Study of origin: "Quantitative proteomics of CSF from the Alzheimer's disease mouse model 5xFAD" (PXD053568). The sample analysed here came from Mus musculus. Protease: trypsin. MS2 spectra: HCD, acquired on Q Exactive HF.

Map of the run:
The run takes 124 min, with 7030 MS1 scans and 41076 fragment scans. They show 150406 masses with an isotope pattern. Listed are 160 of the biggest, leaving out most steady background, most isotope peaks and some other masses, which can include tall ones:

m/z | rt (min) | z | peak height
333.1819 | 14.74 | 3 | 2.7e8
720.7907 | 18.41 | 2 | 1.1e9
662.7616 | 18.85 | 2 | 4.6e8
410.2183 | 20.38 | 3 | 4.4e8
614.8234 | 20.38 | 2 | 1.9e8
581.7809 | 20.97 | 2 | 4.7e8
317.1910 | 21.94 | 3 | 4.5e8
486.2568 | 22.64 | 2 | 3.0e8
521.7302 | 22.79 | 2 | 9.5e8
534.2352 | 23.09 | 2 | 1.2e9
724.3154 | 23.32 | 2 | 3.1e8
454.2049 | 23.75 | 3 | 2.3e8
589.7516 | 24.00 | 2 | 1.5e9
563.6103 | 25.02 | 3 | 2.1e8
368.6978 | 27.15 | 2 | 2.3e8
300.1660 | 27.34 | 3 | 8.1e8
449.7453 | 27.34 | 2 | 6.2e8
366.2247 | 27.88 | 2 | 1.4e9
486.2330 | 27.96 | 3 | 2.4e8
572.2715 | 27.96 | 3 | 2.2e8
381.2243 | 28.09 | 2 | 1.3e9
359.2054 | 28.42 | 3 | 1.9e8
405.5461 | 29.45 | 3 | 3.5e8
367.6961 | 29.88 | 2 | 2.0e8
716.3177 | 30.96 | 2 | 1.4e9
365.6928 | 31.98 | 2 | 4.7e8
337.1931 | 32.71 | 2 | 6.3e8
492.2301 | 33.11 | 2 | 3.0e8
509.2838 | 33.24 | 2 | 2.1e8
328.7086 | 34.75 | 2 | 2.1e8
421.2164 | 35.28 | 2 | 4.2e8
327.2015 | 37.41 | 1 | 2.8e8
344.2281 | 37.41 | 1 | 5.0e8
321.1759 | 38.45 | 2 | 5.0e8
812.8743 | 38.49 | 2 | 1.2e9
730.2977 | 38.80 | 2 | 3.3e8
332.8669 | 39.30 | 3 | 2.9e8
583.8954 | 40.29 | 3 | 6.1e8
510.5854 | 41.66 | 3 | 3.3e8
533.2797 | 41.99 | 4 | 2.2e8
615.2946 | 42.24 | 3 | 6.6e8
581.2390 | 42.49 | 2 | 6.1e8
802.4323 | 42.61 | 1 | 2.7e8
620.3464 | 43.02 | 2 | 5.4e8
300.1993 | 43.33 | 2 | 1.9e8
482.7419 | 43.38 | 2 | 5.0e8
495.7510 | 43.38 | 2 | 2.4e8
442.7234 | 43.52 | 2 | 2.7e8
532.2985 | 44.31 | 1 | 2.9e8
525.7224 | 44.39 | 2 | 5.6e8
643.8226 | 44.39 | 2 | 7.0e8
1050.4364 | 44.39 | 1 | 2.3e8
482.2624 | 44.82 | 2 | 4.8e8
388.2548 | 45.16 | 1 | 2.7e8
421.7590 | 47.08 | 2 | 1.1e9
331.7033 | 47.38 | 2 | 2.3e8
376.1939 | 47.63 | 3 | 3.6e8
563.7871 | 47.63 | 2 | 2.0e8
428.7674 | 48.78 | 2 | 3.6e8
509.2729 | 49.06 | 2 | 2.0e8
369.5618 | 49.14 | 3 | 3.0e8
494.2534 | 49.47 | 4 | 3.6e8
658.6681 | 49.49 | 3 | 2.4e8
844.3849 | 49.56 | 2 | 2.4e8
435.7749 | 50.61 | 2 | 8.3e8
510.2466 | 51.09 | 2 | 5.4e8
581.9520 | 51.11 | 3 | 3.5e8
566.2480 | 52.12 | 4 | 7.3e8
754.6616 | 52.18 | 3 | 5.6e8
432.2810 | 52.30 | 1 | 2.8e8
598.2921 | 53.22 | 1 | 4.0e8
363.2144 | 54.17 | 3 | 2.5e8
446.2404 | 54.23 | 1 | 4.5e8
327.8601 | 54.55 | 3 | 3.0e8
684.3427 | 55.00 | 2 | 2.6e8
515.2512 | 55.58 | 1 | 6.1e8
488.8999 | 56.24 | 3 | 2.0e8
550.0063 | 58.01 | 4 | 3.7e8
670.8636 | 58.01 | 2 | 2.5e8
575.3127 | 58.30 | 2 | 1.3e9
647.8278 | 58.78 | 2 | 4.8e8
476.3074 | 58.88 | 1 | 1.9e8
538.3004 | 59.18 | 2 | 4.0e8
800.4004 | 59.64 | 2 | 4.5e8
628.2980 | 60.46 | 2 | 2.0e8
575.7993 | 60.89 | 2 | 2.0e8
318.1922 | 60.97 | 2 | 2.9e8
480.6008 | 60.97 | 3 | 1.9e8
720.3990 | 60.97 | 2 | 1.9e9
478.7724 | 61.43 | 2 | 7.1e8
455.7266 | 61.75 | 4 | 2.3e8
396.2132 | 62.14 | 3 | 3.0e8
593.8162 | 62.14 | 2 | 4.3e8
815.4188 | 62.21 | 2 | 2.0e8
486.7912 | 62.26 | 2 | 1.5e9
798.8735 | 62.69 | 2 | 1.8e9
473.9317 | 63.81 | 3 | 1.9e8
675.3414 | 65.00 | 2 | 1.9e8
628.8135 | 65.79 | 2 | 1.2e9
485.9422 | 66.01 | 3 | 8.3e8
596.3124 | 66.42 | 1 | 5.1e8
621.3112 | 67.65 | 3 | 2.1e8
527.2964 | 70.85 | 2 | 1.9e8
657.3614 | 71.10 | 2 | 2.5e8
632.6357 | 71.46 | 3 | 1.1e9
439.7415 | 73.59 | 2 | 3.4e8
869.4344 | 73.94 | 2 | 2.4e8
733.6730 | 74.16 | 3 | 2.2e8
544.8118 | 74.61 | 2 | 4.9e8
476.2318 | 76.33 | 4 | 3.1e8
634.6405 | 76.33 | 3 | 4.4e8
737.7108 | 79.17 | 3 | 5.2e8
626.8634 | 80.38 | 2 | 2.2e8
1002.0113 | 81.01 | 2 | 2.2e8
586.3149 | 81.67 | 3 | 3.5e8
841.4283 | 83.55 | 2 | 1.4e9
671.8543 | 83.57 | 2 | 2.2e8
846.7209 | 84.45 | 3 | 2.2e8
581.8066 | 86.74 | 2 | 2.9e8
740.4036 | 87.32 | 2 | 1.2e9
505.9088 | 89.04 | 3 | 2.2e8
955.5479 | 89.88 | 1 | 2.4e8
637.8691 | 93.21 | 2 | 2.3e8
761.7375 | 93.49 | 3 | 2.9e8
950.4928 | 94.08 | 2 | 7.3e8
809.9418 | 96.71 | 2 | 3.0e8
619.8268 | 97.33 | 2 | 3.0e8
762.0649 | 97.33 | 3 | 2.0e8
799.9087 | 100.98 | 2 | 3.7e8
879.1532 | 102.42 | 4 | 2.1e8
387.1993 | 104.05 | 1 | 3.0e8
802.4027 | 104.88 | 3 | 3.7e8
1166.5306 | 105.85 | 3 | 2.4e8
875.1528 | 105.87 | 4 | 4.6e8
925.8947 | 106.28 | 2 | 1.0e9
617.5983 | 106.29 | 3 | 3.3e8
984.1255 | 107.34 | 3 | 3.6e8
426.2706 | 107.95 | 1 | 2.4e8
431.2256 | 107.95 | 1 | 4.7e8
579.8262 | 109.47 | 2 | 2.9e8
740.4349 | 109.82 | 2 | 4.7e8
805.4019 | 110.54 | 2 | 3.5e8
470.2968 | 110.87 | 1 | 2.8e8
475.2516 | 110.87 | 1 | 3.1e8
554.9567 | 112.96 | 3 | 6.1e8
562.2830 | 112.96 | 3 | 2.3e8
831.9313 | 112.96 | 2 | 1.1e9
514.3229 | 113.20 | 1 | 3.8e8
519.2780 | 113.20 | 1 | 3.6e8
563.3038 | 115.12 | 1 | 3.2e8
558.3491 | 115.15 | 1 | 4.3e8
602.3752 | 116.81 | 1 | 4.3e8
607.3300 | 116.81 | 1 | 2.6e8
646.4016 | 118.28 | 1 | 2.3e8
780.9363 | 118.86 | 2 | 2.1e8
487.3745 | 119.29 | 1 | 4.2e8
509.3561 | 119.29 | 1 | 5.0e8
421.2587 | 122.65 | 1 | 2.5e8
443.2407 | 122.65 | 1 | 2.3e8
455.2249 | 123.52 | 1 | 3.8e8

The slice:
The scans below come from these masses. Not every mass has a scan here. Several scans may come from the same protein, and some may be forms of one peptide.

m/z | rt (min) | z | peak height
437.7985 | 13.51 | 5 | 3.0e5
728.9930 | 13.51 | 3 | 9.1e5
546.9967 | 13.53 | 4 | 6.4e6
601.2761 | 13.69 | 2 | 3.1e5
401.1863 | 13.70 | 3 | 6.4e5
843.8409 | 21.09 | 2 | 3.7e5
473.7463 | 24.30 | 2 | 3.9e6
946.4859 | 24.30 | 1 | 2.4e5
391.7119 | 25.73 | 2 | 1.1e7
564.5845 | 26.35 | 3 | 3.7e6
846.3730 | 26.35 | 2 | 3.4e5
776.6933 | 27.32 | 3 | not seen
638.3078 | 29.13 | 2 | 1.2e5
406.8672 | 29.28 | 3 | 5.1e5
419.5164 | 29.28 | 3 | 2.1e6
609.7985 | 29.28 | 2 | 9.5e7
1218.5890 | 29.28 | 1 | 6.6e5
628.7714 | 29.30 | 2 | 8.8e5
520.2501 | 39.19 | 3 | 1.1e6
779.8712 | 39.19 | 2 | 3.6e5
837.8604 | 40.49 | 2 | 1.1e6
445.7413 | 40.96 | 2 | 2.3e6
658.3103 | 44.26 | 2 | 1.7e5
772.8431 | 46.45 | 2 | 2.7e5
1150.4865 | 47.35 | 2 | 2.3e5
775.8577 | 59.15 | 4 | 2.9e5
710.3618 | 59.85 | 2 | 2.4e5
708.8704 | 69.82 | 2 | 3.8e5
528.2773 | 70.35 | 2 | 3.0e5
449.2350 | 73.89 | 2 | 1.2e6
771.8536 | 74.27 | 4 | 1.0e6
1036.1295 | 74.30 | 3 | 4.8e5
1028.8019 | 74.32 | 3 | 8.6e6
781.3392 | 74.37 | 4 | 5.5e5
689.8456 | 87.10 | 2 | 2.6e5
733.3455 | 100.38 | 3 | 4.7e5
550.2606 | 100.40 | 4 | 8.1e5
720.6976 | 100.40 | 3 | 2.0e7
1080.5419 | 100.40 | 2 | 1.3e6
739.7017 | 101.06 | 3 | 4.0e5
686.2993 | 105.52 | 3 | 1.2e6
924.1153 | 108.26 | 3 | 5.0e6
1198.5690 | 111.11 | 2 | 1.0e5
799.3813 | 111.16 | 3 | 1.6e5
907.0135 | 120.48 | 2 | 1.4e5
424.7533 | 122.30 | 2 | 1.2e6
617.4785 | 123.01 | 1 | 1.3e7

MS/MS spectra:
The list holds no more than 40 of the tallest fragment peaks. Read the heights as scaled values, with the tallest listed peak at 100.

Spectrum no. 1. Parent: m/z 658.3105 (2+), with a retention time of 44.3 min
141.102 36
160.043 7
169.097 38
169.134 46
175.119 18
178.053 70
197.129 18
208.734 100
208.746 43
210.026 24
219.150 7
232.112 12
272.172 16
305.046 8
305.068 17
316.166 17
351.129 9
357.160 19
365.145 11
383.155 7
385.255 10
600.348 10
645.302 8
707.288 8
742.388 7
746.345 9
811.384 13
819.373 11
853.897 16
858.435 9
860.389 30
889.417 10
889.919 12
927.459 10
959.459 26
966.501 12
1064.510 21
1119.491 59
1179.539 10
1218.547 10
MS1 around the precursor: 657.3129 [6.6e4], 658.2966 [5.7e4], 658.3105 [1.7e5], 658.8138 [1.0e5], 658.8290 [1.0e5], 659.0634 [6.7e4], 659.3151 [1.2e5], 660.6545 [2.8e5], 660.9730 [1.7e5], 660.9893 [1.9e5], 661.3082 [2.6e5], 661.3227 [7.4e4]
Marked peaks:
ion	m/z
y1 +R	175.12
y5	645.30
y6 +T	746.35
y7 +N	860.39
y8 +V	959.46
y9 +C[Carbamidomethyl]	1119.49
y10 +V	1218.55
b2 +PV	197.13
b3 +C[Carbamidomethyl]	357.16
a2	169.13
What it could be:
1. PVC[Carbamidomethyl]VNTYGSYR: 99%
From: Cartilage acidic protein 1 (Crtac1, Q8R555)

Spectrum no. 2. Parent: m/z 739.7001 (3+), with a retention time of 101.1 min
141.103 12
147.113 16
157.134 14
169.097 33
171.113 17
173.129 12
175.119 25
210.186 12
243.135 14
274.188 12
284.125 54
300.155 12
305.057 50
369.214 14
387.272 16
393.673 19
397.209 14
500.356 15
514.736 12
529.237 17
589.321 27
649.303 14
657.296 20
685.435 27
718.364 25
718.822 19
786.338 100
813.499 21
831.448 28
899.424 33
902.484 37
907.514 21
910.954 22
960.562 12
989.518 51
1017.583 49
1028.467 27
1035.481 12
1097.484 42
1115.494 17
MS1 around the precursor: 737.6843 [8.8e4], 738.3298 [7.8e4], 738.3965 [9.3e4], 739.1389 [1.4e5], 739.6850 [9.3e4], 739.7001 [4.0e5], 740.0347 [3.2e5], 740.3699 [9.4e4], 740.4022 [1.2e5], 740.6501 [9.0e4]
Marked peaks:
ion	m/z
y1 +K	147.11
y5	589.32
y6 +E	718.36
y7 +I	831.45
y8 +A	902.48
y9 +S	989.52
b4	529.24
b5 +Q	657.30
b6 +E	786.34
b6++	393.67
b7 +L	899.42
b8 +E	1028.47
b8++	514.74
b9 +S	1115.49
b9-H2O	1097.48
b11-H2O++	649.30
int(EL)	243.14
What it could be:
1. [Carbamidomethyl]-RAEDQELESLSAIEAELEK: 45%
2. RAE[Carbamidomethyl]DQELESLSAIEAELEK: 15%
3. RAED[Carbamidomethyl]QELESLSAIEAELEK: 10%
4. none of these: 30%
From: Chromogranin-A (Chga, P26339), if the peptide is right

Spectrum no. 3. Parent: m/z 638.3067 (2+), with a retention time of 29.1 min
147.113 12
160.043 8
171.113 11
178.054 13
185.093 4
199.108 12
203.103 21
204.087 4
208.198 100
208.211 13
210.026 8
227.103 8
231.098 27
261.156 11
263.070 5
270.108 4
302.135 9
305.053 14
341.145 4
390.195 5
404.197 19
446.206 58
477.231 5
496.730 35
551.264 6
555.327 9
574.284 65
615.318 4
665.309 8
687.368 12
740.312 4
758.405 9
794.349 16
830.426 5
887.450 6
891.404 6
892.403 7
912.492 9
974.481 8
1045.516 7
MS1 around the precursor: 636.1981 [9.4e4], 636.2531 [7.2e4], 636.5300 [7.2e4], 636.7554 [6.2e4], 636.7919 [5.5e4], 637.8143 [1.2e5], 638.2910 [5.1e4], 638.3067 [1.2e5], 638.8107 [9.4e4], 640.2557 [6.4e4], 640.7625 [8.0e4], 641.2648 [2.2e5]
Marked peaks:
ion	m/z
y1 +K	147.11
y3 +E[Carbamidomethyl]G	390.20
y4 +S	477.23
y5 +P	574.28
y6 +L	687.37
y7 +A	758.41
y8 +E	887.45
y9 +S	974.48
y10 +A	1045.52
b2 +TE	231.10
b3 +A	302.14
a2	203.10
What it could be:
1. TEASEALPSE[Carbamidomethyl]GK: 40%
2. TEASEALPSEGK[Carbamidomethyl]: 10%
3. none of these: 50%
From: Chromogranin-A (Chga, P26339), if the peptide is right

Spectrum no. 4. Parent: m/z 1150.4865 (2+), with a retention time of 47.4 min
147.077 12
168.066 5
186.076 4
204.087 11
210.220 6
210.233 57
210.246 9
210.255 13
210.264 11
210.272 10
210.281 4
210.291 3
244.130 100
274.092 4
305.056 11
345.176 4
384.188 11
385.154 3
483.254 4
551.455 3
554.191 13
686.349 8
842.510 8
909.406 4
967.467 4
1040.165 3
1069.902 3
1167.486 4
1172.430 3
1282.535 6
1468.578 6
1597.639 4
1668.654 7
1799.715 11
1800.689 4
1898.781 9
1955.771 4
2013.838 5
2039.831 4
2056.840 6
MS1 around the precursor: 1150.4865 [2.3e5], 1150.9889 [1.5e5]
Marked peaks:
ion	m/z
y1 +Q	147.08
y2 +P	244.13
y3 +T	345.18
b8	909.41
b10 +EE	1167.49
b11 +D	1282.54
b13 +GE	1468.58
b14 +E	1597.64
b15 +A	1668.65
b16 +M	1799.72
b17 +V	1898.78
b18 +G	1955.77
b19 +T	2056.84
y4-H2O	384.19
y5-H2O	483.25
b19-NH3	2039.83
What it could be:
1. GELEHSQQEEDGEEAMVGTPQ: 99%
From: Chromogranin-A (Chga, P26339)

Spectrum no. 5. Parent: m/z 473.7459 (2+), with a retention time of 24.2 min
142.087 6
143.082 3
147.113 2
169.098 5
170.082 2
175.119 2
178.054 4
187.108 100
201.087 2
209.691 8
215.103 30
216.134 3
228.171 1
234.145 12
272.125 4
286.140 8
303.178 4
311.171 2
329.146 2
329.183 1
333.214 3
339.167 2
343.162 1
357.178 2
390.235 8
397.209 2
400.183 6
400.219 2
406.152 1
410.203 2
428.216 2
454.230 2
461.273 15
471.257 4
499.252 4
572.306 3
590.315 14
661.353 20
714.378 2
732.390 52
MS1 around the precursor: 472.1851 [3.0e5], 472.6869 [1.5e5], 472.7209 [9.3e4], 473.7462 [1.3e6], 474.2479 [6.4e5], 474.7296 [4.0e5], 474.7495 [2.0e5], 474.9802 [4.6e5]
Marked peaks:
ion	m/z
y1 +K	147.11
y2 +S	234.15
y3 +V	333.21
y4 +G	390.24
y5 +A	461.27
y6 +E	590.32
y7 +A	661.35
y8 +A	732.39
b2 +DV	215.10
b3 +A	286.14
b4 +A	357.18
y2-H2O	216.13
y6-H2O	572.31
y8-H2O	714.38
b4-H2O	339.17
a2	187.11
a4	329.18
int(AA)	143.08
int(AE)	201.09
int(AAE)	272.13
int(AEAG)	329.15
int(AAEA)	343.16
What it could be:
1. DVAAEAGVSK: 99%
From: Cartilage acidic protein 1 (Crtac1, Q8R555)

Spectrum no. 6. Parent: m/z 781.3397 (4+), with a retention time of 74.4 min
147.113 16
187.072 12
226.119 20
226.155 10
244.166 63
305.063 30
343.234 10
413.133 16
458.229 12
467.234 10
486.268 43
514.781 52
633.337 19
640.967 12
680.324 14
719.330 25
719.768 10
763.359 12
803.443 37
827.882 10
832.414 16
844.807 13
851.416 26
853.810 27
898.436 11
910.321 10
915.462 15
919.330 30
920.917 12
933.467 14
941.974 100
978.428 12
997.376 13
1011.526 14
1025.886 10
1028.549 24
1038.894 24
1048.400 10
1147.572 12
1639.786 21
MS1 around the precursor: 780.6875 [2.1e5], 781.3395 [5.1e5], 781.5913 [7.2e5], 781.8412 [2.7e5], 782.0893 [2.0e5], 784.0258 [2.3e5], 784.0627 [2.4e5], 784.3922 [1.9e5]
Marked peaks: none made
What it could be: unknown

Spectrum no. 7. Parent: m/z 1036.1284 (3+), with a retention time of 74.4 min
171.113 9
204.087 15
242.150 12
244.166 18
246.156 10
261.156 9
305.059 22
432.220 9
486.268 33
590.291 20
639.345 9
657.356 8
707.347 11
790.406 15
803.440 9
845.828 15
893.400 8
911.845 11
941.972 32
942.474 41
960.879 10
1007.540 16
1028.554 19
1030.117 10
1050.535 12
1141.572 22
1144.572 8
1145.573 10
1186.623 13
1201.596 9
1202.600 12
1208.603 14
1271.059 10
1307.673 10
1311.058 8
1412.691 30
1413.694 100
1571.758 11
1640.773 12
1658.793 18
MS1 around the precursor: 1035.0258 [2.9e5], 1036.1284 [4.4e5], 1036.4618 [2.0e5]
Marked peaks:
ion	m/z
y3 +GGK	261.16
y5 +PQ	486.27
y8 +GLF	803.44
y10 +PQ	1028.55
y12 +GT	1186.62
y24++	1271.06
b15++	845.83
b17++ +MV	960.88
b24++	1311.06
p-H2O+++	1030.12
What it could be:
1. GELEHSQQEEDGEEAMVGTPQGLFPQGGK with a sodium ion in place of a proton (+21.982 Da) (unlocalised): 40%
2. none of these: 60%
From: Chromogranin-A (Chga, P26339), if the peptide is right

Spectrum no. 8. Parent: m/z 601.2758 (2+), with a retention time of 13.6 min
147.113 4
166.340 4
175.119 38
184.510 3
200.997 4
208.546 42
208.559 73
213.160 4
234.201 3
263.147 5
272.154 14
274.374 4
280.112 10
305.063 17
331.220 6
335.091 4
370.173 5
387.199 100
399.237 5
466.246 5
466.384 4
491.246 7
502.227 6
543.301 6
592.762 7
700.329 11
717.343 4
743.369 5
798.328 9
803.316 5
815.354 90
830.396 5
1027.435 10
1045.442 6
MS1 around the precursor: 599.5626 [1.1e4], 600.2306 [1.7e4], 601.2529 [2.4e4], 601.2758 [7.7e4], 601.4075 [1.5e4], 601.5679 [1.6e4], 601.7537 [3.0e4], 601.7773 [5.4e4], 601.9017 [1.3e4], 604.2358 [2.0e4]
Marked peaks:
ion	m/z
y1 +R	175.12
y3 +PD	387.20
y4 +D	502.23
y7 +GED	803.32
y9 +LE	1045.44
b3 +RLE	399.24
b6 +GED	700.33
b7 +D	815.35
b9 +PD	1027.44
y3-NH3	370.17
b7-NH3	798.33
p-NH3++	592.76
What it could be:
1. RLEGEDDPDR: 99%
From: Chromogranin-A (Chga, P26339)

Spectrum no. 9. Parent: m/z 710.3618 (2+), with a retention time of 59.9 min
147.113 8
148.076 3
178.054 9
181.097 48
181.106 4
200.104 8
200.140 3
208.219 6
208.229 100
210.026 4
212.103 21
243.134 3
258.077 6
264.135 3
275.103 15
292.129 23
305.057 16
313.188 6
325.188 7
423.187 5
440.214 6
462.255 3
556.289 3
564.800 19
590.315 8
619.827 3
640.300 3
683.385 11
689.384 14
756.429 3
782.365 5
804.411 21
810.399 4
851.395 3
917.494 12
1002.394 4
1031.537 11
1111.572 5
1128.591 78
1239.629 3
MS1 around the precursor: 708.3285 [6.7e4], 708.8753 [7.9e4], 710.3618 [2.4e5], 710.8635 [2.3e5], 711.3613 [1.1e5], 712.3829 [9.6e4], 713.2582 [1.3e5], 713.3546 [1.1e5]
Marked peaks:
ion	m/z
y1 +K	147.11
y4 +DSI	462.26
y5 +Q	590.32
y6 +V	689.38
y7 +D	804.41
y8 +I	917.49
y9 +N	1031.54
y10 +P	1128.59
y10++	564.80
b2 +YQ	292.13
y10-NH3	1111.57
y10-NH3++	556.29
y11-NH3	1239.63
y11-H2O++	619.83
b2-NH3	275.10
a2	264.14
int(PN)	212.10
int(PNI)	325.19
int(PNID)	440.21
What it could be:
1. YQPNIDVQDSIK: 99%
From: CD109 antigen (Cd109, Q8R422)

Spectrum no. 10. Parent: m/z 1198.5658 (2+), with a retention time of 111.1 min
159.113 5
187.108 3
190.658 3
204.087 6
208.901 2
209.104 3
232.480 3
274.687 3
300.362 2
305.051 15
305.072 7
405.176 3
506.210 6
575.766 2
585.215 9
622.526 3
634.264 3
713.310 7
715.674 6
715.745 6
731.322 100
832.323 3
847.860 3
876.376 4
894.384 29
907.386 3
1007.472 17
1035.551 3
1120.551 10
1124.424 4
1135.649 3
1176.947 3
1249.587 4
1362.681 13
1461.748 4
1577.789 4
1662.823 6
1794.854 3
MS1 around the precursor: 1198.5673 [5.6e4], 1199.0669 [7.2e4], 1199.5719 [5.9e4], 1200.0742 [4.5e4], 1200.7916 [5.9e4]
Marked peaks:
ion	m/z
y4	506.21
y5 +Q	634.26
y6 +P	731.32
y7 +Y	894.38
y8 +L	1007.47
y9 +I	1120.55
y10 +E	1249.59
y11 +L	1362.68
y12 +V	1461.75
y14 +NS	1662.82
b2 +SV	187.11
y6-H2O	713.31
y7-H2O	876.38
a2	159.11
int(PQDED)	585.22
What it could be:
1. SVASEEMNSVLEILYPQDEDK: 99%
From: Cartilage acidic protein 1 (Crtac1, Q8R555)

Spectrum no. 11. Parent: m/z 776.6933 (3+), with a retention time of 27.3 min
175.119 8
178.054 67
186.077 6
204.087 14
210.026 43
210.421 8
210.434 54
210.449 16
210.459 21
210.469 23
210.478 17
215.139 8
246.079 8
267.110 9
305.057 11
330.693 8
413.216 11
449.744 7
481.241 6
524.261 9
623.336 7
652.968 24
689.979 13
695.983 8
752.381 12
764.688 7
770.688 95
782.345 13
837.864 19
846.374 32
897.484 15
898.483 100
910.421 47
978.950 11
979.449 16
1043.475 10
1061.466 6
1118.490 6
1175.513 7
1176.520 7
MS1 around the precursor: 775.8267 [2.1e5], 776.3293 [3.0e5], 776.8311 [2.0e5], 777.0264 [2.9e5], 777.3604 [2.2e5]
Marked peaks:
ion	m/z
y1 +R	175.12
y5++	330.69
y8++ +EEE	524.26
y12++	782.35
y13++ +Q	846.37
y14++ +K	910.42
y15++ +H	978.95
y15+++	652.97
y16++ +E	1043.48
y16+++	695.98
y13-NH3++	837.86
a2	215.14
p-H2O+++	770.69
y15++ 13C	979.45
What it could be:
1. ELEHKQEEEEEEEERLSR: 90%
From: Chromogranin-A (Chga, P26339)

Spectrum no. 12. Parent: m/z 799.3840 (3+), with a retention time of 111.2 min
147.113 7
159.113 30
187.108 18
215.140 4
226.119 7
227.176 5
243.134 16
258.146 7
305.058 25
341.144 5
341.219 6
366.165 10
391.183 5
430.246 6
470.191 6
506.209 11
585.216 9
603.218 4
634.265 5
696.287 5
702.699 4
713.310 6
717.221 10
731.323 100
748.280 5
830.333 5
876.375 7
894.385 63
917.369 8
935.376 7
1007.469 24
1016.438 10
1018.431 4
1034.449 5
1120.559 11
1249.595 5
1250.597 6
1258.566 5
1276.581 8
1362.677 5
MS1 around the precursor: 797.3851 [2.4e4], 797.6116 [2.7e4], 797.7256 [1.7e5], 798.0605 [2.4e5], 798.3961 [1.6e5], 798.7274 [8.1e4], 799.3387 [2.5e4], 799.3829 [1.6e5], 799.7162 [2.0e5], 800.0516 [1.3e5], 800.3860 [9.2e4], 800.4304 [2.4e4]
Same neutral mass as scan 10, in a different charge state and at about the same time. The peaks in common include scan 10's y4, y5, y6, y7, y8, y9, y10 and y11.
Marked peaks:
ion	m/z
y1 +K	147.11
y3 +ED	391.18
y4 +D	506.21
y5 +Q	634.27
y6 +P	731.32
y6++	366.17
y7 +Y	894.39
y8 +L	1007.47
y9 +I	1120.56
y10 +E	1249.60
y11 +L	1362.68
b2 +SV	187.11
b3 +A	258.15
b9	935.38
b10 +V	1034.45
b12 +LE	1276.58
y6-H2O	713.31
y7-H2O	876.38
b8-H2O	830.33
b9-H2O	917.37
b10-H2O	1016.44
b12-H2O	1258.57
a2	159.11
int(LE-CO)	215.14
int(PQ)	226.12
int(IL)	227.18
int(LE)	243.13
int(PQD)	341.14
int(PQDE)	470.19
int(PQDED)	585.22
y10 13C	1250.60
What it could be:
1. SVASEEMNSVLEILYPQDEDK: 90%
From: Cartilage acidic protein 1 (Crtac1, Q8R555)

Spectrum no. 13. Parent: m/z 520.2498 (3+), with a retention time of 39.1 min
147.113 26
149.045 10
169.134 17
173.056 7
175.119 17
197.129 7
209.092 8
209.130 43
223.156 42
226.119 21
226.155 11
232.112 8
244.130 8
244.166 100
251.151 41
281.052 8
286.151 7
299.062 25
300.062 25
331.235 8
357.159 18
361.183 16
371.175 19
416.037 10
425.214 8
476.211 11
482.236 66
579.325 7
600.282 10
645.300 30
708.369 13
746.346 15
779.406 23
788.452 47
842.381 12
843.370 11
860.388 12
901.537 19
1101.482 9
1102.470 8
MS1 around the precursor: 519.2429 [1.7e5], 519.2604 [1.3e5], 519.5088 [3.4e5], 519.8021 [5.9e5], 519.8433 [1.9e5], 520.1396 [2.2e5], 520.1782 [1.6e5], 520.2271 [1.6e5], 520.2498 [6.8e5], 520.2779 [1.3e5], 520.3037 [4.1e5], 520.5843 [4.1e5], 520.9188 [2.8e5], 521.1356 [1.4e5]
Compared with scan 1, the neutral mass is about 243.12 Da heavier. Recurring here: that scan's y1, y5, y6 and y7. Shifted by that mass: that scan's b3 to 600.28 (b5 here).
Marked peaks:
ion	m/z
y1 +R	175.12
y3 +SY	425.21
y4 +G	482.24
y5 +Y	645.30
y6 +T	746.35
y7 +N	860.39
b2 +DK	244.13
b5 +PVC[Carbamidomethyl]	600.28
y7-H2O	842.38
y7-NH3	843.37
y9-H2O	1101.48
y9-NH3	1102.47
b2-H2O	226.12
int(PVC[Carbamidomethyl])	357.16
What it could be:
1. DKPVC[Carbamidomethyl]VNTYGSYR: 99%
From: Cartilage acidic protein 1 (Crtac1, Q8R555)

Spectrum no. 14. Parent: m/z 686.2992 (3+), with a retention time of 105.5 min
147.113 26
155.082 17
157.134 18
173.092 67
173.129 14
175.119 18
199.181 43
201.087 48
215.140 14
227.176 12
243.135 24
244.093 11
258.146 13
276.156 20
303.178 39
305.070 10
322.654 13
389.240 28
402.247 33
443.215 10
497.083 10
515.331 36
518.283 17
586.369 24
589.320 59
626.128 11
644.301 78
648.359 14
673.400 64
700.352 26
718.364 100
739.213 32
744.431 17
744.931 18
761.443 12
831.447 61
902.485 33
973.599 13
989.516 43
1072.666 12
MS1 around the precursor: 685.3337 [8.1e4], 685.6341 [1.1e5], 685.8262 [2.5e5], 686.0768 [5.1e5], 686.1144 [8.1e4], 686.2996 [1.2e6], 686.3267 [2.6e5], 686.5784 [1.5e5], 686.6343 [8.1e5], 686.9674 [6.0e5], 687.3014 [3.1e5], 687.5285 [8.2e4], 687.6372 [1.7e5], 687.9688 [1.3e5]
Marked peaks:
ion	m/z
y1 +K	147.11
y2 +E	276.16
y3 +L	389.24
y4 +E	518.28
y5 +A	589.32
y6 +E	718.36
y7 +I	831.45
y8 +A	902.49
y9 +S	989.52
b2 +AE	201.09
b5 +DQE[Cation:Fe]	626.13
b6 +L	739.21
y2-H2O	258.15
y6-H2O	700.35
a2	173.09
int(LE-CO)	215.14
int(LE)	243.14
int(DQ)	244.09
int(IEAE)	443.22
What it could be:
1. AEDQELESLSAIEAELEK with an iron(III) ion in place of three protons (+52.911 Da); the site is not settled: 90%
From: Chromogranin-A (Chga, P26339)

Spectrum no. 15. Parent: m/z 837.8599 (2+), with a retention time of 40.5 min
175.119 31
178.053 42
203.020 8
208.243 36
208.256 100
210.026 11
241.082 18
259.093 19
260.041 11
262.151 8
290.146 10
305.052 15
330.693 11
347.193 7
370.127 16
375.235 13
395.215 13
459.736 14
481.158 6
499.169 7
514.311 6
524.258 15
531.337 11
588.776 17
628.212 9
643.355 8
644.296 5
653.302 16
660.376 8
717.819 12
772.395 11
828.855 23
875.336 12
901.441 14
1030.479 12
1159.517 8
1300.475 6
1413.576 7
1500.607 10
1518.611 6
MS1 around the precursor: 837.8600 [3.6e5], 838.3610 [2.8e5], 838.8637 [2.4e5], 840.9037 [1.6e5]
Marked peaks:
ion	m/z
y1 +R	175.12
y2 +S	262.15
y3 +L	375.24
y4 +R	531.34
y5 +E	660.38
y6++ +E	395.22
y7++ +E	459.74
y8++ +E	524.26
y9++ +E	588.78
y10++ +E	653.30
y11++ +E	717.82
b2 +[Gln->pyro-Glu]-QE	241.08
b3 +E	370.13
b4 +E	499.17
b5 +E	628.21
b10	1300.48
b11 +L	1413.58
b12 +S	1500.61
y4-NH3	514.31
y5-NH3	643.36
y6-NH3	772.40
y7-NH3	901.44
y8-NH3	1030.48
y9-NH3	1159.52
y10-H2O++	644.30
b4-H2O	481.16
p-H2O++	828.86
int(EE)	259.09
What it could be:
1. [Gln->pyro-Glu]-QEEEEEEEERLSR: 99%
From: Chromogranin-A (Chga, P26339)

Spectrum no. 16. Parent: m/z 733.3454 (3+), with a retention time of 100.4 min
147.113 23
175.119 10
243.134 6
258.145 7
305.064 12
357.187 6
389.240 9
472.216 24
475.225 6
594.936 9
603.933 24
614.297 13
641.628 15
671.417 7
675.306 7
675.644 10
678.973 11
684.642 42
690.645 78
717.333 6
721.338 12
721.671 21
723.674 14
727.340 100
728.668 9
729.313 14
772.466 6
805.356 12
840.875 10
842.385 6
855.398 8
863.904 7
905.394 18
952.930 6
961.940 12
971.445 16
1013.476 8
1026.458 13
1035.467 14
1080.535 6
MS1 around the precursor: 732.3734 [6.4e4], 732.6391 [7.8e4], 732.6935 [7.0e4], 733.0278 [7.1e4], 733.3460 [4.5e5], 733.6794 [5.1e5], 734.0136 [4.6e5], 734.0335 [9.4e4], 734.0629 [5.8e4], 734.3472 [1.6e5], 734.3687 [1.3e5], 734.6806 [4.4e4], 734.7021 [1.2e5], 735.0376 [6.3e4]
Marked peaks:
ion	m/z
y1 +K	147.11
y3 +LE	389.24
y11++	614.30
y15++	863.90
b3 +RAE	357.19
b4 +D	472.22
b6 +QE	729.31
b8 +LE	971.45
b14++	805.36
b15++ +A	840.88
b16++ +E	905.39
b17++ +L	961.94
b18++ +E	1026.46
y2-H2O	258.15
y15-NH3++	855.40
b17-H2O++	952.93
p-H2O+++	727.34
int(EL)	243.13
What it could be:
1. RAEDQELESLSAIEAELEK + a calcium ion in place of two protons (+37.947 Da) (site open): 90%
From: Chromogranin-A (Chga, P26339)

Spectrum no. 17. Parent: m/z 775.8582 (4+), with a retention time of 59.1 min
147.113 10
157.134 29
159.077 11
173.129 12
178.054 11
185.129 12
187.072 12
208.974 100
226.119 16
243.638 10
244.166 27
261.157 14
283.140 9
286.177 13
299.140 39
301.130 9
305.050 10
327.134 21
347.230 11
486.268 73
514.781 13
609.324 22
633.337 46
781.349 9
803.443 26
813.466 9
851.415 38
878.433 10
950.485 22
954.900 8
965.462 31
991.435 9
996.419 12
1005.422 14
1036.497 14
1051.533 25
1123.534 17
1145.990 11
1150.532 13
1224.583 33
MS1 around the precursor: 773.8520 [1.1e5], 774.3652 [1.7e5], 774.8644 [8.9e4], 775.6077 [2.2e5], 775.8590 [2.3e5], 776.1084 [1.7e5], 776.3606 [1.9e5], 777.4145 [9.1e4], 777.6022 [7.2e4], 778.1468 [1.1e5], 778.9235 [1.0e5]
Marked peaks:
ion	m/z
y1 +K	147.11
y3 +GG	261.16
y5 +PQ	486.27
y5++	243.64
y6 +F	633.34
y8 +GL	803.44
y10++ +PQ	514.78
b2 +GE	187.07
b7	781.35
a2	159.08
int(PQG)	283.14
What it could be:
1. GELEHSQQEEDGEEAM[Oxidation]VGTPQGLFPQGGK: 90%
From: Chromogranin-A (Chga, P26339)

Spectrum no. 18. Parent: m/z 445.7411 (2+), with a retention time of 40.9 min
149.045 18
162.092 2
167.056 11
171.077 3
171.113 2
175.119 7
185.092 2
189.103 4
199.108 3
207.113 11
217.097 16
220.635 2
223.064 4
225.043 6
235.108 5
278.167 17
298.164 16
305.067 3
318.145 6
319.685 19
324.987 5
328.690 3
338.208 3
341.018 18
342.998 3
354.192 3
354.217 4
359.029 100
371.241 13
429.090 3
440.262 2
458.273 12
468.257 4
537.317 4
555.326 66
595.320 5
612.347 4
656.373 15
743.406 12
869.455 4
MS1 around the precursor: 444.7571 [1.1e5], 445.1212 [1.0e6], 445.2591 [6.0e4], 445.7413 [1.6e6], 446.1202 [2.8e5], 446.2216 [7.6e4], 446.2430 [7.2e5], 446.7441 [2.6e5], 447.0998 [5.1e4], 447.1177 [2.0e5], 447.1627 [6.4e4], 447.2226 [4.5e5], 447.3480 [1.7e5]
Marked peaks:
ion	m/z
y1 +R	175.12
y3 +PV	371.24
y4 +S	458.27
y5 +P	555.33
y5++	278.17
y6 +T	656.37
y6++	328.69
y7 +S	743.41
b2 +FS	235.11
y3-NH3	354.22
y4-H2O	440.26
y4-H2O++	220.64
y5-H2O	537.32
y6-H2O++	319.69
b2-H2O	217.10
b3-H2O	318.15
a2	207.11
int(TP-CO)	171.11
int(PS)	185.09
int(TP)	199.11
What it could be:
1. FSTPSPVR: 99%
From: Cartilage acidic protein 1 (Crtac1, Q8R555)

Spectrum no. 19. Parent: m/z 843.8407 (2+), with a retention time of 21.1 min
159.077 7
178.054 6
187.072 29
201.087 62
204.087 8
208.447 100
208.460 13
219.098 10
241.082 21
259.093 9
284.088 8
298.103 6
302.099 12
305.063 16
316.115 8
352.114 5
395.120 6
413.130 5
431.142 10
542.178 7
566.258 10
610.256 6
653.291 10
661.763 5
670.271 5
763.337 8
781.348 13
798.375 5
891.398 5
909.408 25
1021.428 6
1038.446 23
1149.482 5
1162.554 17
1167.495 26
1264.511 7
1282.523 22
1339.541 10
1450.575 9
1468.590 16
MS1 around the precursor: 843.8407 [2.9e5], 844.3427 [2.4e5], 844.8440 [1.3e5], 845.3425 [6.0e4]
Against scan 4, this peptide measures about 613.29 Da lighter. The peaks in common include scan 4's b8, b10, b11 and b13.
Marked peaks:
ion	m/z
y2 +EA	219.10
b2 +GE	187.07
b5 +LEH	566.26
b6 +S	653.29
b7 +Q	781.35
b8 +Q	909.41
b9 +E	1038.45
b10 +E	1167.50
b11 +D	1282.52
b12 +G	1339.54
b12++	670.27
b13 +E	1468.59
y2-H2O	201.09
b7-H2O	763.34
b8-H2O	891.40
b9-NH3	1021.43
b10-H2O	1149.48
b11-H2O	1264.51
b12-NH3++	661.76
b13-H2O	1450.58
a2	159.08
int(EE-H2O)	241.08
int(EE)	259.09
int(EDG-H2O)	284.09
int(GEE-H2O)	298.10
int(EDG)	302.10
int(GEE)	316.12
int(EEDG)	431.14
What it could be:
1. GELEHSQQEEDGEEA: 98%
From: Chromogranin-A (Chga, P26339)

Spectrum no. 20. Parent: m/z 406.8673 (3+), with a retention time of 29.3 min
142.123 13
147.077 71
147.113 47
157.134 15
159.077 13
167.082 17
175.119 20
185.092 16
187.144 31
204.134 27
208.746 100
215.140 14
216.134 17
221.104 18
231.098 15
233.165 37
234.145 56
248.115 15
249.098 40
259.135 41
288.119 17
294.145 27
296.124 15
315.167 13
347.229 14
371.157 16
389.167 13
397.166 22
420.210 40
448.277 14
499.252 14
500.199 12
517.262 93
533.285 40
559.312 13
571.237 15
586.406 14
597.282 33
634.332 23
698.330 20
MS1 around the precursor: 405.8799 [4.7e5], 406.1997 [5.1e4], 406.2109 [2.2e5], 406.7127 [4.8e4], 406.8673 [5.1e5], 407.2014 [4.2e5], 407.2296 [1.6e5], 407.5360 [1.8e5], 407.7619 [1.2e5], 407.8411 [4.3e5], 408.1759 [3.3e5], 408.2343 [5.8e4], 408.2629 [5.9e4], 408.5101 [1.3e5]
Marked peaks:
ion	m/z
y1 +K	147.11
y2 +G	204.13
y4 +SE	420.21
y5 +P	517.26
y5++	259.14
b2 +TE	231.10
b4 +AS	389.17
y3-H2O	315.17
y5-H2O	499.25
b4-H2O	371.16
b5-H2O	500.20
b6-H2O	571.24
int(EAS)	288.12
What it could be:
1. TEASEALPSEGK: 99%
From: Chromogranin-A (Chga, P26339)

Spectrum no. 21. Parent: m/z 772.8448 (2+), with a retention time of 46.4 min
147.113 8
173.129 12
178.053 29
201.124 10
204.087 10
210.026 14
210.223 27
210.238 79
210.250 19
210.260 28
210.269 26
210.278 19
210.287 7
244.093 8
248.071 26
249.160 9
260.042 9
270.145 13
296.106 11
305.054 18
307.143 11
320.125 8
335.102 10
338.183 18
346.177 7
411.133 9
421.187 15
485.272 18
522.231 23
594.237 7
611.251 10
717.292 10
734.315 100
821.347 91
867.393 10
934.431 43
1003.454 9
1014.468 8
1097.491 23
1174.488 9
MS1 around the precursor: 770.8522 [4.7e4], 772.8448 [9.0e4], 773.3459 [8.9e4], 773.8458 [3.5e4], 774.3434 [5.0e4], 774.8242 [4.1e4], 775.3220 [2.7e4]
Marked peaks:
ion	m/z
y1 +K	147.11
y2 +C[Carbamidomethyl]	307.14
y3 +N	421.19
y4 +T	522.23
y6 +PD	734.32
y7 +S	821.35
y8 +L	934.43
y9 +Y	1097.49
b2 +LS	201.12
b5 +SC[Carbamidomethyl]Y	611.25
y6-NH3	717.29
b3-H2O	270.15
a2	173.13
int(SC[Carbamidomethyl])	248.07
int(SSC[Carbamidomethyl])	335.10
int(SC[Carbamidomethyl]Y)	411.13
What it could be:
1. LSSC[Carbamidomethyl]YLSPDTNC[Carbamidomethyl]K: 99%
From: CD109 antigen (Cd109, Q8R422)

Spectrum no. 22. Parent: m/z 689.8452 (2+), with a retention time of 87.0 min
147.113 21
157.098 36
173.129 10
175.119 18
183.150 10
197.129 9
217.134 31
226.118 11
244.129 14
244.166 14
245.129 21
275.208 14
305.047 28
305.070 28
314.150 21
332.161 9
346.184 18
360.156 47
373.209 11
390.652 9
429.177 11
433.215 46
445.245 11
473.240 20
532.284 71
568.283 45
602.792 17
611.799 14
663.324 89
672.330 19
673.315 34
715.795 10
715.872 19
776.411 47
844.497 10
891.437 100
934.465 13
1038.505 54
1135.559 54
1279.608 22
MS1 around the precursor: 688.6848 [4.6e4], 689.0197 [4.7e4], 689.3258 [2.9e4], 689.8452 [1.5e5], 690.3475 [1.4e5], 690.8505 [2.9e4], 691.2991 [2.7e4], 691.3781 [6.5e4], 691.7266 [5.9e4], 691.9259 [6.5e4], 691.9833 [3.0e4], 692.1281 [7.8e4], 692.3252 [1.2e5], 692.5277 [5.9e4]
Marked peaks:
ion	m/z
y1 +R	175.12
y3 +GN	346.18
y4 +S	433.22
y5 +V	532.28
y6 +M	663.32
y7 +L	776.41
y8 +D	891.44
y9 +F	1038.51
y10 +P	1135.56
y10++	568.28
y11++ +S	611.80
y12 +G	1279.61
b2 +VG	157.10
b3 +S	244.13
y11-H2O++	602.79
b3-H2O	226.12
int(PF-CO)	217.13
int(PF)	245.13
int(SPF-H2O)	314.15
int(SPF)	332.16
int(PFD)	360.16
int(PFDL)	473.24
What it could be:
1. VGSPFDLMVSGNR: 99%
From: CD109 antigen (Cd109, Q8R422)

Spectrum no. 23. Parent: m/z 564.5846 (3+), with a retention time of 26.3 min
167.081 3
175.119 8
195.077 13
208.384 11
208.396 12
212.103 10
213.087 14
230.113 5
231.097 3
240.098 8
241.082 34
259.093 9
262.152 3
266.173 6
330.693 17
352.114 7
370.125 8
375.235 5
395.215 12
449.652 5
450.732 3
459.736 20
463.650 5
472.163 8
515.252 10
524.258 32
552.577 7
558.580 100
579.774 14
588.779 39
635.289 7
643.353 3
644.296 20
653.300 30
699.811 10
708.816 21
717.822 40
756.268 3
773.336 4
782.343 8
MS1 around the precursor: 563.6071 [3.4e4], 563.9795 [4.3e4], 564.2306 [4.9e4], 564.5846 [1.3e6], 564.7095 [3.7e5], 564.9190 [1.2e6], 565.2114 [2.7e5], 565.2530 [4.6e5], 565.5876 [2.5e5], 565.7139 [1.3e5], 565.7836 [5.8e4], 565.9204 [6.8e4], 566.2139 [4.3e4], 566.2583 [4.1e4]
Against scan 15, the neutral mass is about 17.03 Da heavier. Shared peaks include that scan's y2, y3, y6++, y7++, y8++, y9++, y10++ and y11++.
Marked peaks:
ion	m/z
y1 +R	175.12
y2 +S	262.15
y3 +L	375.24
y4++ +R	266.17
y5++ +E	330.69
y6++ +E	395.22
y7++ +E	459.74
y8++ +E	524.26
y9++ +E	588.78
y10++ +E	653.30
y11++ +E	717.82
y12++ +E	782.34
y5-NH3	643.35
y7-H2O++	450.73
y8-H2O++	515.25
y9-H2O++	579.77
y10-H2O++	644.30
y11-H2O++	708.82
y12-H2O++	773.34
b2-H2O	240.10
b2-NH3	241.08
b3-NH3	370.13
b6-H2O	756.27
a2	230.11
p-H2O+++	558.58
int(EE-CO)	231.10
int(EE)	259.09
What it could be:
1. QEEEEEEEERLSR: 99%
From: Chromogranin-A (Chga, P26339)

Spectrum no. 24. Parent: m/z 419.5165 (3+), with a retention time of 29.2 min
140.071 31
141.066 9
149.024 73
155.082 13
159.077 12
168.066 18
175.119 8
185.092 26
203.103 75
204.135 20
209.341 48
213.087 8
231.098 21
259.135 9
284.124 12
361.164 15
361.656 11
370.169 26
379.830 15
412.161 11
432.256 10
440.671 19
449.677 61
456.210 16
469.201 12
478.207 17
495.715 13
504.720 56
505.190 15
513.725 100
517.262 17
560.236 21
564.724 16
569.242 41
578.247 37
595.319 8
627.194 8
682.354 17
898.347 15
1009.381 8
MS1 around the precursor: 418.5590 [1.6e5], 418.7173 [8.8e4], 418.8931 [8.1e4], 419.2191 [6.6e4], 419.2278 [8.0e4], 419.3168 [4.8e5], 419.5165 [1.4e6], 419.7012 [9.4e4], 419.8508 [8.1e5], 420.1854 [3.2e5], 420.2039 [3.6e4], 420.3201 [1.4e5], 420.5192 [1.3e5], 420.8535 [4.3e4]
Relative to scan 20, the neutral mass is about 37.95 Da heavier. Shared peaks include that scan's b2, y2, y5 and y5++.
Marked peaks:
ion	m/z
y2 +GK	204.14
y5 +PSE	517.26
y5++	259.14
y9++	478.21
y10++ +A	513.73
y11++ +E	578.25
b2 +TE	231.10
b6	627.19
y9-H2O++	469.20
y10-H2O++	504.72
y11-H2O++	569.24
b2-H2O	213.09
b3-H2O	284.12
a2	203.10
int(AS-H2O)	141.07
int(AS)	159.08
int(PS)	185.09
What it could be:
1. TEASEALPSEGK, carrying a calcium ion in place of two protons (+37.947 Da) at an undetermined site: 90%
From: Chromogranin-A (Chga, P26339)

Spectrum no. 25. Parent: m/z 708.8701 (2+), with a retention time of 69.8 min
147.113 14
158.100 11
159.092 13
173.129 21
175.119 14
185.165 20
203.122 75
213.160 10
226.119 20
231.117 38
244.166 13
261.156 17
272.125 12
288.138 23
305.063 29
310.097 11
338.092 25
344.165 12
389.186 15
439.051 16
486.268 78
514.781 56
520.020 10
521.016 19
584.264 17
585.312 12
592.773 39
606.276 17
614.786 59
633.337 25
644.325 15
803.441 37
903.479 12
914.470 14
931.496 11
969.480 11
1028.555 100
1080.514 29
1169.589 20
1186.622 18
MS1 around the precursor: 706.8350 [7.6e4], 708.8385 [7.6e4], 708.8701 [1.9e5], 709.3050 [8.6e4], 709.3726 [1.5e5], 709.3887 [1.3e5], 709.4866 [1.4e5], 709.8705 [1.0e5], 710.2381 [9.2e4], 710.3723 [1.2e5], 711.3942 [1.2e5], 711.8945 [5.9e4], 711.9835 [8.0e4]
Compared with scan 17, the neutral mass is about 1683.68 Da lighter. The peaks in common include that scan's y1, y3, y5, y6, y8 and y10++.
Marked peaks:
ion	m/z
y1 +K	147.11
y3 +GG	261.16
y5 +PQ	486.27
y6 +F	633.34
y8 +GL	803.44
y9 +Q	931.50
y10 +P	1028.56
y10++	514.78
y12 +GT	1186.62
b2 +MV	231.12
b3 +G	288.14
b4 +T	389.19
y9-NH3	914.47
y12-NH3	1169.59
a2	203.12
int(PQ)	226.12
What it could be:
1. MVGTPQGLFPQGGK: 99%
From: Chromogranin-A (Chga, P26339)

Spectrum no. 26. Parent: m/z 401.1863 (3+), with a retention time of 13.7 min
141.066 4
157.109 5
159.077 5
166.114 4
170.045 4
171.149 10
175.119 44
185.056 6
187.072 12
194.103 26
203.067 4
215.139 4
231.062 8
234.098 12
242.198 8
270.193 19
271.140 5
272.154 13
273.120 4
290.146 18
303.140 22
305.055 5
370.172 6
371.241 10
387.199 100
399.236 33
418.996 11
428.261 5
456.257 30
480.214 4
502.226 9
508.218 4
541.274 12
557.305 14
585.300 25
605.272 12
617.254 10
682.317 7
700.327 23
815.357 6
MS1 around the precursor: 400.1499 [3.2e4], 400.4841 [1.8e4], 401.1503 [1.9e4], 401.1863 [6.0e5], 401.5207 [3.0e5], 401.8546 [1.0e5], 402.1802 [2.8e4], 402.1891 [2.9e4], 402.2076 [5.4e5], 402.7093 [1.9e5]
The same neutral mass as scan 8, at another charge and at about the same time. Recurring here: that scan's b3, b6, b7, y1, y3 and y4.
Marked peaks:
ion	m/z
y1 +R	175.12
y2 +D	290.15
y3 +P	387.20
y3++	194.10
y4 +D	502.23
y5 +D	617.25
b2 +RL	270.19
b3 +E	399.24
b4 +G	456.26
b5 +E	585.30
b6 +D	700.33
b7 +D	815.36
y1-H2O	157.11
y2-NH3	273.12
y3-NH3	370.17
b6-H2O	682.32
a2	242.20
a3	371.24
a4	428.26
a5	557.31
int(EG-CO)	159.08
int(EG)	187.07
int(DD-CO)	203.07
int(DD)	231.06
What it could be:
1. RLEGEDDPDR: 99%
From: Chromogranin-A (Chga, P26339)

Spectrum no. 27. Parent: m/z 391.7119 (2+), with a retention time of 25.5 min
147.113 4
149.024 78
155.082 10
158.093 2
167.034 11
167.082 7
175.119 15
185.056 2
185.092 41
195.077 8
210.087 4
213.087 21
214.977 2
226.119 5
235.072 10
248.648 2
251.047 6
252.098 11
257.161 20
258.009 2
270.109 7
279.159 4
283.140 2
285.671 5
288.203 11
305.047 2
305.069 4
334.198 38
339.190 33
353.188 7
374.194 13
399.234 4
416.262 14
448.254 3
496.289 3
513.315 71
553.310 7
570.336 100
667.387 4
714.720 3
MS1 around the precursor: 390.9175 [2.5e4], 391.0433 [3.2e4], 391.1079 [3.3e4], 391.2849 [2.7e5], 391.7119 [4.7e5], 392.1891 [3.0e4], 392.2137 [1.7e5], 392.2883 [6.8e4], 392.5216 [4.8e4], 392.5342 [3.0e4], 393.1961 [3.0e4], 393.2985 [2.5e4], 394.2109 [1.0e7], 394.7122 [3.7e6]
Marked peaks:
ion	m/z
y1 +R	175.12
y2 +L	288.20
y3 +Q	416.26
y4 +P	513.32
y4++	257.16
y5 +G	570.34
y5++	285.67
y6 +P	667.39
y6++	334.20
b2 +DP	213.09
b3 +G	270.11
y1-NH3	158.09
y3-NH3	399.23
y4-NH3	496.29
y4-NH3++	248.65
y5-NH3	553.31
b2-H2O	195.08
b3-H2O	252.10
a2	185.09
int(PG)	155.08
int(PQ)	226.12
int(GPQ)	283.14
What it could be:
1. DPGPQLR: 99%
From: Chromogranin-A (Chga, P26339)

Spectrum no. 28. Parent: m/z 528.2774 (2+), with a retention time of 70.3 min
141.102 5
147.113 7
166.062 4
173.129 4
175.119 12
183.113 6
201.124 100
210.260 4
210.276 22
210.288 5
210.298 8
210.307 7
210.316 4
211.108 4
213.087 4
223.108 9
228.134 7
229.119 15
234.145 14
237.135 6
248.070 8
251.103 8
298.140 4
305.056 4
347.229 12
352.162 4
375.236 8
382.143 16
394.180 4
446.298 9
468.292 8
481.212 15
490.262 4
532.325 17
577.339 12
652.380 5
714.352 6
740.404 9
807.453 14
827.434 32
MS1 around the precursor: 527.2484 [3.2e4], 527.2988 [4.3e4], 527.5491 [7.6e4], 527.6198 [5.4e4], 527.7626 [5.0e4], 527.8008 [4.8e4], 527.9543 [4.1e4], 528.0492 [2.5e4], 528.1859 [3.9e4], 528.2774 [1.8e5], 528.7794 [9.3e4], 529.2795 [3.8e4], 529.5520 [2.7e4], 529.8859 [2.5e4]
Marked peaks:
ion	m/z
y1 +K	147.11
y2 +S	234.15
y3 +I	347.23
y4 +V	446.30
y5 +M	577.34
y6 +Y	740.40
y7 +S	827.43
b2 +DL	229.12
b2-H2O	211.11
b3-H2O	298.14
a2	201.12
int(SY-CO)	223.11
int(SY)	251.10
int(SYM)	382.14
int(YMV)	394.18
int(SYMV)	481.21
What it could be:
1. DLSYMVISK: 99%
From: CD109 antigen (Cd109, Q8R422)

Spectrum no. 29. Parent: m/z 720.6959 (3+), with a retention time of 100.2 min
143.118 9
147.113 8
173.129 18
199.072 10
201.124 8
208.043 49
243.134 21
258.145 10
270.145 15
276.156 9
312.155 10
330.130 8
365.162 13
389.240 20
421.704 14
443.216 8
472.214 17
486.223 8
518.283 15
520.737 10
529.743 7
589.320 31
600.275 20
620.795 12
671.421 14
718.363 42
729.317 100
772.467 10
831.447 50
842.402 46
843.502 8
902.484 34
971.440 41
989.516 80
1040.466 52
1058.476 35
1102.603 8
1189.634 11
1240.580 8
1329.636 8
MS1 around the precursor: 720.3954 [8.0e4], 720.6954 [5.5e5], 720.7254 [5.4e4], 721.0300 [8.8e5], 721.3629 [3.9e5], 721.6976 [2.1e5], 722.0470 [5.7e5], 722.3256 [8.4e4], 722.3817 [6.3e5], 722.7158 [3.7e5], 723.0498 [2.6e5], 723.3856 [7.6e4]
Compared with scan 16, this peptide measures about 37.95 Da lighter. Recurring here: that scan's b4, b6, b8, y1 and y3.
Marked peaks:
ion	m/z
y1 +K	147.11
y2 +E	276.16
y3 +L	389.24
y4 +E	518.28
y5 +A	589.32
y6 +E	718.36
y7 +I	831.45
y8 +A	902.48
y9 +S	989.52
y10 +L	1102.60
y11 +S	1189.63
b4	472.21
b5 +Q	600.28
b6 +E	729.32
b6++	365.16
b7 +L	842.40
b7++	421.70
b8 +E	971.44
b8++	486.22
b9 +S	1058.48
b9++	529.74
b12 +LSA	1329.64
y2-H2O	258.15
b9-H2O	1040.47
b9-H2O++	520.74
b11-H2O	1240.58
b11-H2O++	620.80
int(SL-CO)	173.13
int(SL)	201.12
int(EL)	243.13
int(EAE)	330.13
int(IEAE)	443.22
What it could be:
1. RAEDQELESLSAIEAELEK: 99%
From: Chromogranin-A (Chga, P26339)

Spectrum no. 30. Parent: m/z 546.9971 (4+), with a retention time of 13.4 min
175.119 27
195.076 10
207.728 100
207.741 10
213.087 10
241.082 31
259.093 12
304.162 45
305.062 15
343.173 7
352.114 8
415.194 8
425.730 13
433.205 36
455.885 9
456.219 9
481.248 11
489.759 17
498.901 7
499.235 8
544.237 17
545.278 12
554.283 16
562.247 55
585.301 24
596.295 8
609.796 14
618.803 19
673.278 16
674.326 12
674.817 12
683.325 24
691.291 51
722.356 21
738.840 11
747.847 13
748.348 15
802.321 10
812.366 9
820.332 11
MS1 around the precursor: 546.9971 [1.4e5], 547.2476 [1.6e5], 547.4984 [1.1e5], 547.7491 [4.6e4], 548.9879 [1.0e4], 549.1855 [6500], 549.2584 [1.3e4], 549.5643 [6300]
Marked peaks:
ion	m/z
y1 +R	175.12
y2 +E	304.16
y3 +E	433.21
y4 +E	562.25
y5 +E	691.29
y6 +E	820.33
b3 +GRE	343.17
b5 +LE	585.30
b6 +H	722.36
b7++ +K	425.73
b8++ +Q	489.76
b9++ +E	554.28
b10++ +E	618.80
b11++ +E	683.33
b11+++	455.89
b12++ +E	747.85
b12+++	498.90
b13++ +E	812.37
y3-H2O	415.19
y4-H2O	544.24
y5-H2O	673.28
y6-H2O	802.32
b8-NH3++	481.25
b9-H2O++	545.28
b10-H2O++	609.80
b11-H2O++	674.33
b11-NH3++	674.82
b12-H2O++	738.84
int(EE-H2O)	241.08
int(EE)	259.09
b11+++ 13C	456.22
b12+++ 13C	499.24
b12++ 13C	748.35
What it could be:
1. GRELEHKQEEEEEEEER: 99%
From: Chromogranin-A (Chga, P26339)

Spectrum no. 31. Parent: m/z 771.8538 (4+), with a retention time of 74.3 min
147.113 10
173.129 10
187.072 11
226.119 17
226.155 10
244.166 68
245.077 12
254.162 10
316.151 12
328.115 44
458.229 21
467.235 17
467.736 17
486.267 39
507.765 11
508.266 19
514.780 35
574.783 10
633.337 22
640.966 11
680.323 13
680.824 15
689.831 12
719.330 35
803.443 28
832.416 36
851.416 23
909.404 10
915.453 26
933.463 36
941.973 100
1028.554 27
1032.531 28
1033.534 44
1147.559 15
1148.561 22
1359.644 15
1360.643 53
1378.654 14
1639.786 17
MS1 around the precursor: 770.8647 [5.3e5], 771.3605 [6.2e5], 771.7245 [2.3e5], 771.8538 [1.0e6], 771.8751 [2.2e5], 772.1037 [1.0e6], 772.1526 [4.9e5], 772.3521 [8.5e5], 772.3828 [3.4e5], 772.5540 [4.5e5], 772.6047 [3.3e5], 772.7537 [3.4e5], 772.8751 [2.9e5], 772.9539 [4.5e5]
Against scan 17, the neutral mass is about 16.02 Da lighter. The peaks in common include that scan's b2, y1, y5, y6, y8 and y10++.
Marked peaks:
ion	m/z
y1 +K	147.11
y5	486.27
y6 +F	633.34
y8 +GL	803.44
y10 +PQ	1028.55
y10++	514.78
b2 +GE	187.07
b8	909.40
What it could be:
1. GELEHSQQEEDGEEAMVGTPQGLFPQGGK: 90%
From: Chromogranin-A (Chga, P26339)

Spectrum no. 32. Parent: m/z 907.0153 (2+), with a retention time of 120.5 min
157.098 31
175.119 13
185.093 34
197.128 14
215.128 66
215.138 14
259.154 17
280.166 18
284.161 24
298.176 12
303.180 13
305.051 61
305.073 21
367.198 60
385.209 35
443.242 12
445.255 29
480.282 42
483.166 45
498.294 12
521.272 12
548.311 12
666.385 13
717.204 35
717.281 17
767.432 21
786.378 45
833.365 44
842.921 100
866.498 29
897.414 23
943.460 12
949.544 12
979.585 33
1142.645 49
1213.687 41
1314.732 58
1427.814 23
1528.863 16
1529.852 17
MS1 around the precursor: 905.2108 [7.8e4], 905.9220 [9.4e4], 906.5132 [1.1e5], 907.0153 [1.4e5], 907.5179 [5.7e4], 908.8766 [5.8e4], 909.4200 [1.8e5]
Marked peaks:
ion	m/z
y3 +GYK	367.20
y4 +L	480.28
y6 +SV	666.39
y7 +T	767.43
y8 +V	866.50
y9 +I	979.59
y10 +Y	1142.65
y11 +A	1213.69
y12 +T	1314.73
y13 +L	1427.81
y14 +T	1528.86
b2 +SP	185.09
b3 +V	284.16
b4 +T	385.21
b5 +L	498.29
a2	157.10
int(PV)	197.13
int(TL)	215.14
int(PVT-H2O)	280.17
int(PVT)	298.18
What it could be:
1. SPVTLTAYIVTSVLGYK selected as M+1: 99%
From: CD109 antigen (Cd109, Q8R422)

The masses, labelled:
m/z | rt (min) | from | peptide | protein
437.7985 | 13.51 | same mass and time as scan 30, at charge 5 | GRELEHKQEEEEEEEER | Chga
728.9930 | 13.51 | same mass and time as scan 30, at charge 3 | GRELEHKQEEEEEEEER | Chga
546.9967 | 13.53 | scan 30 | GRELEHKQEEEEEEEER | Chga
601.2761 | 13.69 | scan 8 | RLEGEDDPDR | Chga
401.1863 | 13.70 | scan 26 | RLEGEDDPDR | Chga
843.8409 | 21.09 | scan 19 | GELEHSQQEEDGEEA | Chga
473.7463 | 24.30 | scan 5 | DVAAEAGVSK | Crtac1
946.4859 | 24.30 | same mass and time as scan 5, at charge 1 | DVAAEAGVSK | Crtac1
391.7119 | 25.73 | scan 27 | DPGPQLR | Chga
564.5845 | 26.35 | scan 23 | QEEEEEEEERLSR | Chga
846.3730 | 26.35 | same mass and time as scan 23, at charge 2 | QEEEEEEEERLSR | Chga
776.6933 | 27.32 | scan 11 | ELEHKQEEEEEEEERLSR | Chga
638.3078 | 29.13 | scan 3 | TEASEALPSE[Carbamidomethyl]GK (only a guess) | Chga, if the peptide is right
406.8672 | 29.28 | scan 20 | TEASEALPSEGK | Chga
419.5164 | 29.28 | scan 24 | TEASEALPSEGK + a calcium ion in place of two protons (+37.947 Da) (site open) | Chga
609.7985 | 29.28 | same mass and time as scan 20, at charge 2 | TEASEALPSEGK | Chga
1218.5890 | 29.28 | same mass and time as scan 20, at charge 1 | TEASEALPSEGK | Chga
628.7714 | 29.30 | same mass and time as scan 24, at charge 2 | TEASEALPSEGK plus a calcium ion in place of two protons (+37.947 Da), site not determined | Chga
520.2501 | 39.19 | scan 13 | DKPVC[Carbamidomethyl]VNTYGSYR | Crtac1
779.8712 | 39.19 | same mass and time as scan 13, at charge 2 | DKPVC[Carbamidomethyl]VNTYGSYR | Crtac1
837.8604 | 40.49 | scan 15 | [Gln->pyro-Glu]-QEEEEEEEERLSR | Chga
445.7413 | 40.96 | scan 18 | FSTPSPVR | Crtac1
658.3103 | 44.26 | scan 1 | PVC[Carbamidomethyl]VNTYGSYR | Crtac1
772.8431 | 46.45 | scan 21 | LSSC[Carbamidomethyl]YLSPDTNC[Carbamidomethyl]K | Cd109
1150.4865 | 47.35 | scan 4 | GELEHSQQEEDGEEAMVGTPQ | Chga
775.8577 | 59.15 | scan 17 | GELEHSQQEEDGEEAM[Oxidation]VGTPQGLFPQGGK | Chga
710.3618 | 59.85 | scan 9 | YQPNIDVQDSIK | Cd109
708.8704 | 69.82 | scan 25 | MVGTPQGLFPQGGK | Chga
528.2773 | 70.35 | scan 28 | DLSYMVISK | Cd109
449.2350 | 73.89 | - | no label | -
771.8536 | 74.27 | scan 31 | GELEHSQQEEDGEEAMVGTPQGLFPQGGK | Chga
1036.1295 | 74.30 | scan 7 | GELEHSQQEEDGEEAMVGTPQGLFPQGGK with a sodium ion in place of a proton (+21.982 Da); the site is not settled (only a guess) | Chga, if the peptide is right
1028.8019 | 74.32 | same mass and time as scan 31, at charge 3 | GELEHSQQEEDGEEAMVGTPQGLFPQGGK | Chga
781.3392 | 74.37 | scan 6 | no label | -
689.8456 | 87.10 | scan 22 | VGSPFDLMVSGNR | Cd109
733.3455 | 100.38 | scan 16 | RAEDQELESLSAIEAELEK plus a calcium ion in place of two protons (+37.947 Da), site not determined | Chga
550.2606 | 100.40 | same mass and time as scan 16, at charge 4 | RAEDQELESLSAIEAELEK + a calcium ion in place of two protons (+37.947 Da) (site open) | Chga
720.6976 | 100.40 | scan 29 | RAEDQELESLSAIEAELEK | Chga
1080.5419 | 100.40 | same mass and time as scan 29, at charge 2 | RAEDQELESLSAIEAELEK | Chga
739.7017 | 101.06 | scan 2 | [Carbamidomethyl]-RAEDQELESLSAIEAELEK (only a guess) | Chga, if the peptide is right
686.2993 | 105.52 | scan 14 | AEDQELESLSAIEAELEK, carrying an iron(III) ion in place of three protons (+52.911 Da) at an undetermined site | Chga
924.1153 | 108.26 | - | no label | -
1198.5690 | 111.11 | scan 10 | SVASEEMNSVLEILYPQDEDK | Crtac1
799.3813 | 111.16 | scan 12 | SVASEEMNSVLEILYPQDEDK | Crtac1
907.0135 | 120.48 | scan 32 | SPVTLTAYIVTSVLGYK selected as M+1 | Cd109
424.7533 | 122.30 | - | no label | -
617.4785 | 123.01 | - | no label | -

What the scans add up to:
- Scans 1, 5, 10, 12, 13 and 18: 5 peptides of Cartilage acidic protein 1 (Crtac1, Q8R555). These scans cover residues 228-237, 340-347, 517-537 and 574-586 of its 646 residues.
- Scans 4, 8, 11, 14, 15, 16, 17, 19, 20, 23, 24, 25, 26, 27, 29, 30 and 31: 12 peptides of Chromogranin-A (Chga, P26339). These scans cover residues 291-351, 373-382, 397-403 and 434-452 of its 463 residues. Scans 2, 3 and 7 may belong here too.
- Scans 9, 21, 22, 28 and 32: 5 peptides of CD109 antigen (Cd109, Q8R422). These scans cover residues 481-493, 497-505, 1046-1062, 1064-1075 and 1401-1413 of its 1442 residues.